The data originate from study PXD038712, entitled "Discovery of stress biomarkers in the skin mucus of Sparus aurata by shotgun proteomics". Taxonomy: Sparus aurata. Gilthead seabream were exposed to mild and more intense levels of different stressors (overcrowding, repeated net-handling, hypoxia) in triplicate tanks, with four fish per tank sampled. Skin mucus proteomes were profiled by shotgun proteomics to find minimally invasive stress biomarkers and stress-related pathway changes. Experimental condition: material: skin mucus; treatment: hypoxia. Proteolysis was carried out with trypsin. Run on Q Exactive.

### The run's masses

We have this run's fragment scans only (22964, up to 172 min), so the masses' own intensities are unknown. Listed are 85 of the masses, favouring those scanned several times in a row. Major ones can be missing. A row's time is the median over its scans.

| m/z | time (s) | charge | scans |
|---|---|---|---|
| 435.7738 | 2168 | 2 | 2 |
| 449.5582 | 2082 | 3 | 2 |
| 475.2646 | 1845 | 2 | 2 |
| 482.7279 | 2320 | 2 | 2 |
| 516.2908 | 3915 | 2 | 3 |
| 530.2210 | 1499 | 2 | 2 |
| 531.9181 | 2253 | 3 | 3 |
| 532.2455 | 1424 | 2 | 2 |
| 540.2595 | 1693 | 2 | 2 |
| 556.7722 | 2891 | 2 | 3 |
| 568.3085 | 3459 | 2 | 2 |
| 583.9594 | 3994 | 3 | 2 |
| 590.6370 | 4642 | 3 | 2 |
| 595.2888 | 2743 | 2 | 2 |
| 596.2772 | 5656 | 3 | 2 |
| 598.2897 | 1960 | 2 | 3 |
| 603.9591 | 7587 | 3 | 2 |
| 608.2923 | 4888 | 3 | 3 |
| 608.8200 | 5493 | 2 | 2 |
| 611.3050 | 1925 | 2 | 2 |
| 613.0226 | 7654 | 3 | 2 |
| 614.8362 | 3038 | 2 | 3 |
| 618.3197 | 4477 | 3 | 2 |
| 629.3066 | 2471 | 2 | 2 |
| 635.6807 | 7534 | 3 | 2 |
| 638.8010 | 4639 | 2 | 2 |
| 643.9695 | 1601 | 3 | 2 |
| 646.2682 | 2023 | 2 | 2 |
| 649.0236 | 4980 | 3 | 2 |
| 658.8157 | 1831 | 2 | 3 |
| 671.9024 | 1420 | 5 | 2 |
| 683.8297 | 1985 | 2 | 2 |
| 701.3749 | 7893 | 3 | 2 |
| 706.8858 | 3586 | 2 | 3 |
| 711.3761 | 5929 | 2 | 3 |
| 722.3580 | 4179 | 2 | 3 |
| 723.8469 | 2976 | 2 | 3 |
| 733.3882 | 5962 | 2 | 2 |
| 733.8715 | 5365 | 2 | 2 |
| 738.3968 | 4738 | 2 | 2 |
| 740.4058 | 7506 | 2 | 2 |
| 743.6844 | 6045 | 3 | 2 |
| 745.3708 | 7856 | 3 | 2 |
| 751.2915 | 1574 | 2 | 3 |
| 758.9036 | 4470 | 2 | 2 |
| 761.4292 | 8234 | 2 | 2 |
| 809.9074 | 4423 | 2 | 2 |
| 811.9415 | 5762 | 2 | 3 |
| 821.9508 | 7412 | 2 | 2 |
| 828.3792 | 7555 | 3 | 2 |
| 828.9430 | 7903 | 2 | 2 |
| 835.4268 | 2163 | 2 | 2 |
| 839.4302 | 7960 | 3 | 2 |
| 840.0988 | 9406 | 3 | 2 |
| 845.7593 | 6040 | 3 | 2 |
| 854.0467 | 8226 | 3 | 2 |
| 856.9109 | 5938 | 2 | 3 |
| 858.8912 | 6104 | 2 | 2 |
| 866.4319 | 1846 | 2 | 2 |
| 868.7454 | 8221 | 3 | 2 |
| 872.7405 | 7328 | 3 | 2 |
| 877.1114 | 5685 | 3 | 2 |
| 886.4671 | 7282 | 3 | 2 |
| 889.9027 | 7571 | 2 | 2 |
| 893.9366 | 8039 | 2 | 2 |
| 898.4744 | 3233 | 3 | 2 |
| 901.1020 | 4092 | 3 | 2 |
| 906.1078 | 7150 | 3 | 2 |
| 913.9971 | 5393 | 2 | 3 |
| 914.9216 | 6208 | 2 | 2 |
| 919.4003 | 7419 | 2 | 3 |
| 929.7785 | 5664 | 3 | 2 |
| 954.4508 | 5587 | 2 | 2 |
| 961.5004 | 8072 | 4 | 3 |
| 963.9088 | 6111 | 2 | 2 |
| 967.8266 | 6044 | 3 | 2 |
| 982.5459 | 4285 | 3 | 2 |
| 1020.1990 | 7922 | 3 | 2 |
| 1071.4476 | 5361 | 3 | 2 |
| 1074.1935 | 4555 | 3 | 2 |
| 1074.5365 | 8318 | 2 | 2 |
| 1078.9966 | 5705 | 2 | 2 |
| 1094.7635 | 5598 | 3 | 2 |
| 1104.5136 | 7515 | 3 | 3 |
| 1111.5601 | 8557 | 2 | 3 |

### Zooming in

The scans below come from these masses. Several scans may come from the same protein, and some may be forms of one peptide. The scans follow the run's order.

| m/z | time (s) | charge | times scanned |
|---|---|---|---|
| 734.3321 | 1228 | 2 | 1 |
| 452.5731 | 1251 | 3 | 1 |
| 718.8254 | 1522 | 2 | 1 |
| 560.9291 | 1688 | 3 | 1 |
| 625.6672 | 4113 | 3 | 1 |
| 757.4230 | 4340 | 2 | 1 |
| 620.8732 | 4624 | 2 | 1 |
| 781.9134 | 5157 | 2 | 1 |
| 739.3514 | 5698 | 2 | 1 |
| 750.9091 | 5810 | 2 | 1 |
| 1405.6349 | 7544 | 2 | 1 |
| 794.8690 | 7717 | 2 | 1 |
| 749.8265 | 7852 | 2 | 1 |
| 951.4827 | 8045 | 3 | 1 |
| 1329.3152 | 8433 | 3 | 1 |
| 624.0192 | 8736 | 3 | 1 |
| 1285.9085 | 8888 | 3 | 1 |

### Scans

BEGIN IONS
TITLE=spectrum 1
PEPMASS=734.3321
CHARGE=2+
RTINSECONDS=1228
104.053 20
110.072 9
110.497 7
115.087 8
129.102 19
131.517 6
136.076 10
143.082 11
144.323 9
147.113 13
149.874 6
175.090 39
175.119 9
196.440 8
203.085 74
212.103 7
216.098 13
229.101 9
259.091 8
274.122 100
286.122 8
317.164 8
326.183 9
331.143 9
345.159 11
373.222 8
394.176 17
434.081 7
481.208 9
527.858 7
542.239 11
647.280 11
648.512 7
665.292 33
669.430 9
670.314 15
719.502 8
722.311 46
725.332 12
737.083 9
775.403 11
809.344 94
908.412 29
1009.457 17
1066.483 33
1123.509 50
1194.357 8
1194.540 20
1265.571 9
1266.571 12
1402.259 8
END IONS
Matched peaks:
147.113: y(1)
394.176: y(3)
481.208: y(4)
665.292: y(6)
722.311: y(7)
809.344: y(8)
908.412: y(9)
1009.457: y(10)
1066.483: y(11)
1123.509: y(12)
1194.540: y(13)
1265.571: y(14)
203.085: b(2)
274.122: b(3)
345.159: b(4)
129.102: y(1)-H2O
647.280: y(6)-H2O
542.239: b(7)-H2O
175.090: a(2)
317.164: a(4)
725.332: precursor-H2O++
115.087: internal AA-CO
143.082: internal AA
216.098: internal GGT
104.053: immonium M
1266.571: y(14) isotope
Putative peptide: MAAAGGTVSGPSSSC(+57.02)K
Assignment confidence: firm, 99%
Other candidates: none in contention
Source protein: E3 ubiquitin-protein ligase (HECTD1, A0A671UDV7)

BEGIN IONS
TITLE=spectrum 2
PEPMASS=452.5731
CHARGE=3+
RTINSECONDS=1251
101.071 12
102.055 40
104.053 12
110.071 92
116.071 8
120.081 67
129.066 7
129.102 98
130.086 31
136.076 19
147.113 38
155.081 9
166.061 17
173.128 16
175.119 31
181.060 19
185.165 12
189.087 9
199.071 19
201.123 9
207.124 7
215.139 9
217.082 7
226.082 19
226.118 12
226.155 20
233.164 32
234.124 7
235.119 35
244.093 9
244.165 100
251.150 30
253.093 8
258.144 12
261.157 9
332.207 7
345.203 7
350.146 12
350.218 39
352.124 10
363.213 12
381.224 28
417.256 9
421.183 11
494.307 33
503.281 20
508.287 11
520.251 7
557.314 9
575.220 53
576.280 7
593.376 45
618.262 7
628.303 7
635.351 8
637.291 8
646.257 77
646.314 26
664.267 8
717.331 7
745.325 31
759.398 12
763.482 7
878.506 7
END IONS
Matched peaks:
147.113: y(1)
244.165: y(2)
381.224: y(3)
494.307: y(4)
593.376: y(5)
763.482: y(7)
878.506: y(8)
508.287: y(9)++
244.093: b(2)
664.267: b(6)
129.102: y(1)-H2O
130.086: y(1)-NH3
226.155: y(2)-H2O
363.213: y(3)-H2O
226.082: b(2)-H2O
575.220: b(5)-H2O
646.257: b(6)-H2O
745.325: b(7)-H2O
102.055: a(1)
207.124: internal PH-CO
235.119: internal PH
251.150: internal LH
253.093: internal HD
350.146: internal PHD
350.218: internal VLH
421.183: internal PHDA
520.251: internal PHDAV
110.071: immonium H
Putative peptide: ENPHDAVVLHPK
Assignment confidence: firm, 99%
Other candidates: none in contention
Source protein: Porphobilinogen deaminase (HMBS, A0A671UJS0)

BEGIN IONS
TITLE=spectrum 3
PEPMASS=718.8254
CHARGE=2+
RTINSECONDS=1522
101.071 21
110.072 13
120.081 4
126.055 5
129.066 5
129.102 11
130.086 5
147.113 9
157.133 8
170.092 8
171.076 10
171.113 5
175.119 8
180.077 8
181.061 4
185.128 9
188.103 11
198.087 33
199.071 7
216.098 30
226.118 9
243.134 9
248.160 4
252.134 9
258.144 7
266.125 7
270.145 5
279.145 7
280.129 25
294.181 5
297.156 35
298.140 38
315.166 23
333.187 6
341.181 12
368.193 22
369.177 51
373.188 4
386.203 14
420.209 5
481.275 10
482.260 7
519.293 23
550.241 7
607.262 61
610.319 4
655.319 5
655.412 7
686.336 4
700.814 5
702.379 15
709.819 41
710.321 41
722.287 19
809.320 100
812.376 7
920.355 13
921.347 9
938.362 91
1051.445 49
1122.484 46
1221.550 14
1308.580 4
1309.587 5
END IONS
Matched peaks:
175.119: y(1)
333.187: y(3)
550.241: y(5)
607.262: y(6)
722.287: y(7)
809.320: y(8)
938.362: y(9)
1051.445: y(10)
1122.484: y(11)
1221.550: y(12)
1308.580: y(13)
216.098: b(2)
315.166: b(3)
386.203: b(4)
920.355: y(9)-H2O
198.087: b(2)-H2O
199.071: b(2)-NH3
297.156: b(3)-H2O
298.140: b(3)-NH3
368.193: b(4)-H2O
369.177: b(4)-NH3
481.275: b(5)-H2O
482.260: b(5)-NH3
610.319: b(6)-H2O
812.376: b(8)-H2O
101.071: a(1)
188.103: a(2)
709.819: precursor-H2O++
157.133: internal AL-CO
171.113: internal VA
185.128: internal AL
243.134: internal LE
258.144: internal SVA
710.321: precursor-H2O++ isotope
1309.587: y(13) isotope
Putative peptide: QSVALESDGGC(+57.02)GTR
Assignment confidence: firm, 99%
Other candidates: none in contention
Source protein: Phosphatidylcholine transfer protein (PCTP, A0A671X597)

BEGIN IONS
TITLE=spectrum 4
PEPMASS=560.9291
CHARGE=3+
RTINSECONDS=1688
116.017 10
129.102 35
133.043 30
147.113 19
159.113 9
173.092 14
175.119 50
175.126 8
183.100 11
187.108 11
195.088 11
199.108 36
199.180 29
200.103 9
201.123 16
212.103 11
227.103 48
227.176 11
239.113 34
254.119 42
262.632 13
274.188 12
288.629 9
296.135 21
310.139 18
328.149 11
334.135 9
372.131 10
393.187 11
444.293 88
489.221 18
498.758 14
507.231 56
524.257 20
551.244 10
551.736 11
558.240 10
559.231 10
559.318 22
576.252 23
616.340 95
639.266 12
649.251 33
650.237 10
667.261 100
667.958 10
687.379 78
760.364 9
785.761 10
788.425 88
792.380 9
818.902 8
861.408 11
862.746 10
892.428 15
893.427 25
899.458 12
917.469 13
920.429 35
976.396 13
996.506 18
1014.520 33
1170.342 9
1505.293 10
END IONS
Matched peaks:
175.119: y(1)
274.188: y(2)
444.293: y(4)
559.318: y(5)
616.340: y(6)
687.379: y(7)
788.425: y(8)
917.469: y(9)
1014.520: y(10)
239.113: b(2)
296.135: b(3)
393.187: b(4)
507.231: b(5)
254.119: b(5)++
667.261: b(6)
334.135: b(6)++
899.458: y(9)-H2O
996.506: y(10)-H2O
498.758: y(10)-H2O++
489.221: b(5)-H2O
649.251: b(6)-H2O
650.237: b(6)-NH3
976.396: b(9)-H2O
639.266: a(6)
173.092: internal TA
199.108: internal PE-CO
212.103: internal PN
227.103: internal PE
310.139: internal PET-H2O
328.149: internal PET
372.131: internal PNC(+57.02)
133.043: immonium C(cam)
Putative peptide: HTGPNC(+57.02)PETAGDGLVR
Assignment confidence: firm, 99%
Other candidates: none in contention
Source protein: Heterogeneous nuclear ribonucleoprotein H1 (hnrnph1, A0A671U8X9)

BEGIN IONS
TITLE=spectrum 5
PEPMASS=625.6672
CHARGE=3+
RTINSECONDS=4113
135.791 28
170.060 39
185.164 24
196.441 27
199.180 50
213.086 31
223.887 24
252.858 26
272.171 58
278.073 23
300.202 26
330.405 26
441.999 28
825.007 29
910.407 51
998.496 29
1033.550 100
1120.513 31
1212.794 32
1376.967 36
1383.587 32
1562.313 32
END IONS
Matched peaks:
272.171: y(2)
1033.550: y(10)
199.180: a(2)
Putative peptide: LLQPDFQPAGASQLHPR
Assignment confidence: tentative, 60%
Other candidates: none in contention
Source protein: Dynactin subunit 4 (DCTN4, A0A671U0D3), if the peptide is right

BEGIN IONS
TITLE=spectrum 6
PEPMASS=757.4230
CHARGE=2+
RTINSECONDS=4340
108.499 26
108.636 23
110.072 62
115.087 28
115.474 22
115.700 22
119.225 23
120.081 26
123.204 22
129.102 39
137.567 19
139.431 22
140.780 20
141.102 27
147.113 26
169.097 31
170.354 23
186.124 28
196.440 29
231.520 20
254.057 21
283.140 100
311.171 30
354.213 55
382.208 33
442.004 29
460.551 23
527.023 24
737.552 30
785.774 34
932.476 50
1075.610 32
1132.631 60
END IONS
Matched peaks:
147.113: y(1)
1075.610: y(10)
1132.631: y(11)
169.097: b(2)
283.140: b(3)
382.208: b(4)
129.102: y(1)-H2O
141.102: a(2)
354.213: a(4)
120.081: immonium F
Putative peptide: PANVGPQFTSGVIVK
Assignment confidence: good, 90%
Other candidates: none in contention
Source protein: La-related protein 7 (LARP7, A0A671YWY1)

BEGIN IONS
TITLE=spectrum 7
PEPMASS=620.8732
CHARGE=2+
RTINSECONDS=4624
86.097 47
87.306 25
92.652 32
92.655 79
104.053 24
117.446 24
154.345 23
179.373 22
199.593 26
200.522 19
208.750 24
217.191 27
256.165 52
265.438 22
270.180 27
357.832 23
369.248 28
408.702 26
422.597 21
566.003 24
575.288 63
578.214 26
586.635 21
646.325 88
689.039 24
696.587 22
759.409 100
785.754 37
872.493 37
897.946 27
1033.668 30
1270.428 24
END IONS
Matched peaks:
575.288: y(6)
646.325: y(7)
759.409: y(8)
872.493: y(9)
256.165: b(3)
369.248: b(4)
270.180: internal GVL
86.097: immonium L/I
Putative peptide: VGVLLLAGGQGTR
Assignment confidence: good, 90%
Other candidates: none in contention
Source protein: UDP-N-acetylglucosamine pyrophosphorylase 1, like 1 (UAP1L1, A0A671YFM0)

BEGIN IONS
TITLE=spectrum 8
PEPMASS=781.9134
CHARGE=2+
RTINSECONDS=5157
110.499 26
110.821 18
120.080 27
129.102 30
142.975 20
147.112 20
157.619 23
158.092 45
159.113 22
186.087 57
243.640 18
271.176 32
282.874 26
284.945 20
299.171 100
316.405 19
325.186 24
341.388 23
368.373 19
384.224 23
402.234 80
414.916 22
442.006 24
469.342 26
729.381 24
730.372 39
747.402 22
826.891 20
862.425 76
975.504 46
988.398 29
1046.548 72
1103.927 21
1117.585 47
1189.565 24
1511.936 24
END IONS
Matched peaks:
147.112: y(1)
747.402: y(7)
862.425: y(8)
975.504: y(9)
1046.548: y(10)
1117.585: y(11)
186.087: b(2)
299.171: b(3)
129.102: y(1)-H2O
729.381: y(7)-H2O
730.372: y(7)-NH3
158.092: a(2)
271.176: a(3)
120.080: immonium F
Putative peptide: NALFAAIN(+0.98)QGSNITK
Assignment confidence: firm, 98%
Other candidates: none in contention
Source protein: Adenylyl cyclase-associated protein (CAP1, A0A671U7N5)

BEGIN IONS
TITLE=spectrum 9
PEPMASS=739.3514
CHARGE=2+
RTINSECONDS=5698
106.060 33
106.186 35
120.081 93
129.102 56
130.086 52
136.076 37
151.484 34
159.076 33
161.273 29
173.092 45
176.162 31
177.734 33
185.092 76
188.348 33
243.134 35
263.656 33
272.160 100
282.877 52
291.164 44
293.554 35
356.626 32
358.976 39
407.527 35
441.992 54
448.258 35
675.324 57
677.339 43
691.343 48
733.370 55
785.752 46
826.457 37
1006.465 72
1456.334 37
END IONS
Matched peaks:
448.258: y(4)
691.343: y(6)
1006.465: y(8)
159.076: b(2)
272.160: b(3)
129.102: y(1)-H2O
130.086: y(1)-NH3
Putative peptide: SALAEWENEGLMK
Assignment confidence: good, 90%
Other candidates: none in contention
Source protein: UDP-N-acetylglucosamine pyrophosphorylase 1, like 1 (UAP1L1, A0A671YFM0)

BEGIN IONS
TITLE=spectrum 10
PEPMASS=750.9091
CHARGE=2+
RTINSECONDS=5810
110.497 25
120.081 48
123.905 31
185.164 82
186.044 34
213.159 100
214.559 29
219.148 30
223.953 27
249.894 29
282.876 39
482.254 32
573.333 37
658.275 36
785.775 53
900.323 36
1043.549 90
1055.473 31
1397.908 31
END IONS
Matched peaks:
573.333: y(6)
1043.549: y(10)
213.159: b(2)
185.164: a(2)
Putative peptide: VLASSPIMEALGNAK
Assignment confidence: tentative, 60%
Other candidates: none in contention
Source protein: a variant or close relative of Myosin VA (MYO5A, A0A671YTD8), if the peptide is right

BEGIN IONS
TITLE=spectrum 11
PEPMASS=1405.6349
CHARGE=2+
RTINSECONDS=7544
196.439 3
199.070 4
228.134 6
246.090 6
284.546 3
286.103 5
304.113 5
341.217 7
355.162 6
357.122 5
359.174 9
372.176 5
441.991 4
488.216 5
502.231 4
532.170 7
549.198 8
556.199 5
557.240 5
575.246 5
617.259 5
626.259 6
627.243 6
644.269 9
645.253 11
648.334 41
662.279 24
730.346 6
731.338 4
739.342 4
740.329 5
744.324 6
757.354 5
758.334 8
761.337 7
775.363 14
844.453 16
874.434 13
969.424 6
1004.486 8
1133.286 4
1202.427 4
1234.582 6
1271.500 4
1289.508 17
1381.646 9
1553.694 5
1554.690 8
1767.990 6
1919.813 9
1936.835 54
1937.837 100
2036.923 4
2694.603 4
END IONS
Matched peaks:
648.334: y(5)
844.453: y(7)
1004.486: y(8)
1234.582: y(10)
1381.646: y(11)
1553.694: y(13)
1936.835: y(17)
304.113: b(3)
549.198: b(5)
662.279: b(6)
775.363: b(7)
874.434: b(8)
740.329: y(12)-NH3++
1919.813: y(17)-NH3
286.103: b(3)-H2O
532.170: b(5)-NH3
644.269: b(6)-H2O
645.253: b(6)-NH3
757.354: b(7)-H2O
758.334: b(7)-NH3
228.134: internal NI
246.090: internal MN
341.217: internal NIL
355.162: internal PEQ
359.174: internal MNI
488.216: internal EMNI
502.231: internal PEQF
556.199: internal PGNDGD
1554.690: y(13) isotope
1937.837: y(17) isotope
Putative peptide: SSEMNILVPGNDGDFTEC(+57.02)PVPEQFK
Assignment confidence: good, 90%
Other candidates: none in contention
Source protein: Adenylyl cyclase-associated protein (CAP1, A0A671U7N5)

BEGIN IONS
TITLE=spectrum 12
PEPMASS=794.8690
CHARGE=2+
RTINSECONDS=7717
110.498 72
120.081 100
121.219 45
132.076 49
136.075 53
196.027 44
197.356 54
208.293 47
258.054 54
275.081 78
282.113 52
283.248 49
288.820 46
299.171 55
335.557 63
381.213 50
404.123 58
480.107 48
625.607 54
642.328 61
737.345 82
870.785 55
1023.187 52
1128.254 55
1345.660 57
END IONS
Matched peaks:
381.213: y(3)
642.328: y(5)
275.081: b(2)
404.123: b(3)
258.054: b(2)-NH3
120.081: immonium F
Putative peptide: NC(+57.02)ETDTIINFFSK
Assignment confidence: good, 90%
Other candidates: none in contention
Source protein: SEC24 homolog C, COPII coat complex component (sec24c, A0A671WJJ9)

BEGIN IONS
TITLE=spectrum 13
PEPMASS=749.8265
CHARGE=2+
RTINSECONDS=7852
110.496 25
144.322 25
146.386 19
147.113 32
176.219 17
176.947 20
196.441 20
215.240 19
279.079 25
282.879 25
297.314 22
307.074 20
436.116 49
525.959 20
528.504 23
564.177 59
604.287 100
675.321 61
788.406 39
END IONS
Matched peaks:
604.287: y(5)
675.321: y(6)
788.406: y(7)
307.074: b(2)
436.116: b(3)
564.177: b(4)
279.079: a(2)
Putative peptide: C(+39.99)YEQFLAPTC(+57.02)AR
Assignment confidence: fair, 75%
Other candidates: none in contention
Source protein: PDZ and LIM domain 5b (PDLIM5, A0A671XU18), if the peptide is right

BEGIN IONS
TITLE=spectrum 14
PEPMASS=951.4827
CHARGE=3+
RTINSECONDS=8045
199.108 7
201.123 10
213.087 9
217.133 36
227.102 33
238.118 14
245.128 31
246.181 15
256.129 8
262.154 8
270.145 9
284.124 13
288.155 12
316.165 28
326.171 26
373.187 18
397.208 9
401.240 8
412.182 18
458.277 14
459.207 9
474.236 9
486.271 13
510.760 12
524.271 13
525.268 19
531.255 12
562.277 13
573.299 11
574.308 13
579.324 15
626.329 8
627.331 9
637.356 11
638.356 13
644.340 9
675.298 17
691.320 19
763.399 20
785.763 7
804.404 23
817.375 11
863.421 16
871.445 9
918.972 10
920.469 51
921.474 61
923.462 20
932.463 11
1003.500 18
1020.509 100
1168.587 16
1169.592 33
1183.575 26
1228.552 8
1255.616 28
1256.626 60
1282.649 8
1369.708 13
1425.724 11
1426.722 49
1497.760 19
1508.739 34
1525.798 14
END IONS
Matched peaks:
1169.592: y(12)
1282.649: y(13)
1183.575: b(12)
201.123: a(2)
Putative peptide: DIYGGSYGSLGLTGDLIASSFGKSATADK as its M+1 isotope
Assignment confidence: tentative, 60%
Other candidates: DSNSLAYYNMSNGSVIHLALKERGGR, speculative, 15%
The evidence is split between these peptides.
Source protein: 4'-phosphopantetheine phosphatase (PANK4, A0A671U3F7), if the peptide is right

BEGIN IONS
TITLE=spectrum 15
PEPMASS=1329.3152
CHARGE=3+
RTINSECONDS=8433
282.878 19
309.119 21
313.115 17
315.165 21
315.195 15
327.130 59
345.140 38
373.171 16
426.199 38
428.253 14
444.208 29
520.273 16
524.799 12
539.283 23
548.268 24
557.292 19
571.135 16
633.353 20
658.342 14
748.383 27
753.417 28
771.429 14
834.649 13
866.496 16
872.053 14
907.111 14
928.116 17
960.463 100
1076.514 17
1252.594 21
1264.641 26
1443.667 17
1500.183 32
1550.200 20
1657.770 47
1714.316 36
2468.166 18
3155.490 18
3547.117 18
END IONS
Matched peaks:
520.273: y(5)
633.353: y(6)
748.383: y(7)
960.463: y(9)
1500.183: y(27)++
1657.770: y(30)++
1714.316: y(31)++
345.140: b(3)
444.208: b(4)
557.292: b(5)
771.429: b(7)
327.130: b(3)-H2O
426.199: b(4)-H2O
539.283: b(5)-H2O
753.417: b(7)-H2O
866.496: b(8)-H2O
315.165: internal SQV
428.253: internal SQVL
Putative peptide: ESQVLLTLTN(+0.98)PVENITHVTLSAC(+57.02)EEEDPDDINSTAK as its M+2 isotope
Assignment confidence: tentative, 40%
Other candidates: ESQVLLTLTNPVEN(+0.98)ITHVTLSAC(+57.02)EEEDPDDINSTAK as its M+2 isotope, speculative, 35%; ESQVLLTLTNPVENITHVTLSAC(+57.02)EEEDPDDINSTAK as its M+3 isotope, speculative, 15%
Deamidation and a 13C precursor both add about 1 Da.
Source protein: Dynactin subunit 4 (DCTN4, A0A671U0D3)

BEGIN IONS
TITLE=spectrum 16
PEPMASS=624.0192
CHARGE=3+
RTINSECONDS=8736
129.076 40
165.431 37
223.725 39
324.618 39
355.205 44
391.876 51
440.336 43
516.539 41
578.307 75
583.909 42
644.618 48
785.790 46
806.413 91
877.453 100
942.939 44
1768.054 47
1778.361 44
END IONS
Matched peaks:
578.307: y(4)
806.413: y(6)
877.453: y(7)
Putative peptide: LLQPISEVIAEVQQFR
Assignment confidence: tentative, 60%
Other candidates: none in contention
Source protein: Adenylyl cyclase-associated protein (CAP1, A0A671U7N5), if the peptide is right

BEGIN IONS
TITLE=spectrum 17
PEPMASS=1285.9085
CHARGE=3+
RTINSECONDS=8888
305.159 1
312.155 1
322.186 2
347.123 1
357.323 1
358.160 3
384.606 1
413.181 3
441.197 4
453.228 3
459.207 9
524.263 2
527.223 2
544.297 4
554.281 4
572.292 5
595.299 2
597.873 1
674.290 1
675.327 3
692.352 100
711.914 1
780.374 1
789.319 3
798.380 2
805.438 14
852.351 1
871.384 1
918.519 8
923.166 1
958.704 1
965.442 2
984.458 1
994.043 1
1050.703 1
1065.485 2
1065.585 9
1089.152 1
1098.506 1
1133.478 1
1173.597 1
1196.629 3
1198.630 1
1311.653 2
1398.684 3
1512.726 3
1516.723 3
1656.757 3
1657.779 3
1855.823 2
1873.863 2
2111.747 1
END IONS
Matched peaks:
322.186: y(2)
453.228: y(3)
524.263: y(4)
595.299: y(5)
692.352: y(6)
805.438: y(7)
918.519: y(8)
1065.585: y(9)
1196.629: y(10)
1311.653: y(11)
1398.684: y(12)
1512.726: y(13)
459.207: b(4)
572.292: b(5)
798.380: b(7)
984.458: b(8)
1098.506: b(9)
305.159: y(2)-NH3
675.327: y(6)-NH3
441.197: b(4)-H2O
554.281: b(5)-H2O
780.374: b(7)-H2O
544.297: a(5)
358.160: internal IED
413.181: internal PEW
527.223: internal PEWN
674.290: internal PEWNF
789.319: internal PEWNFD
Putative peptide: TIEDLPEWNFDGSSTYQSEGSNSDMFLIPAAMFR
Assignment confidence: firm, 99%
Other candidates: none in contention
Source protein: Glutamine synthetase (GLUL, A0A671V013)

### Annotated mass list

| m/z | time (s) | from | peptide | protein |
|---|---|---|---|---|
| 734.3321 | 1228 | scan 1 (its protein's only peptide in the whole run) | MAAAGGTVSGPSSSC(+57.02)K | HECTD1 (rests on one peptide) |
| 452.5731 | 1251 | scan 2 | ENPHDAVVLHPK | HMBS |
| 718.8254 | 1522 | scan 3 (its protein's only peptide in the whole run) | QSVALESDGGC(+57.02)GTR | PCTP (rests on one peptide) |
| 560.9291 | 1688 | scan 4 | HTGPNC(+57.02)PETAGDGLVR | hnrnph1 |
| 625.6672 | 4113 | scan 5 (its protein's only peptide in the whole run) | LLQPDFQPAGASQLHPR (uncertain) | DCTN4, if the peptide is right (rests on one peptide) |
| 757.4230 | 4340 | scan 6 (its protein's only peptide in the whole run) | PANVGPQFTSGVIVK | LARP7 (rests on one peptide) |
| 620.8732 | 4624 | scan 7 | VGVLLLAGGQGTR | UAP1L1 |
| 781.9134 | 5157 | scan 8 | NALFAAIN(+0.98)QGSNITK | CAP1 |
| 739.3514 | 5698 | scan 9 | SALAEWENEGLMK | UAP1L1 |
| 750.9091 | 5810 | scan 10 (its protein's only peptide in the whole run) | VLASSPIMEALGNAK (uncertain) | a variant or close relative of MYO5A, if the peptide is right (rests on one peptide) |
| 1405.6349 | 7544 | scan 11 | SSEMNILVPGNDGDFTEC(+57.02)PVPEQFK | CAP1 |
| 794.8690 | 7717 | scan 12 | NC(+57.02)ETDTIINFFSK | sec24c |
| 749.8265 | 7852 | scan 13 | C(+39.99)YEQFLAPTC(+57.02)AR (uncertain) | PDLIM5, if the peptide is right |
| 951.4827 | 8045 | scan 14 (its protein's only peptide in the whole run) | DIYGGSYGSLGLTGDLIASSFGKSATADK as its M+1 isotope (uncertain) | PANK4, if the peptide is right (rests on one peptide) |
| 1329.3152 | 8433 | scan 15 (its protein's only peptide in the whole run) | ESQVLLTLTN(+0.98)PVENITHVTLSAC(+57.02)EEEDPDDINSTAK as its M+2 isotope (uncertain) | DCTN4 (rests on one peptide) |
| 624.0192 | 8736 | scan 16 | LLQPISEVIAEVQQFR (uncertain) | CAP1, if the peptide is right |
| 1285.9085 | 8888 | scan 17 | TIEDLPEWNFDGSSTYQSEGSNSDMFLIPAAMFR | GLUL |

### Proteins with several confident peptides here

- Scans 7 and 9: 2 peptides of UDP-N-acetylglucosamine pyrophosphorylase 1, like 1 (UAP1L1, A0A671YFM0). These scans cover residues 85-97 and 103-115 of its 502 residues.
- Scans 8 and 11: 2 peptides of Adenylyl cyclase-associated protein (CAP1, A0A671U7N5). These scans cover residues 258-272 and 436-460 of its 477 residues. Scan 16 may belong here too.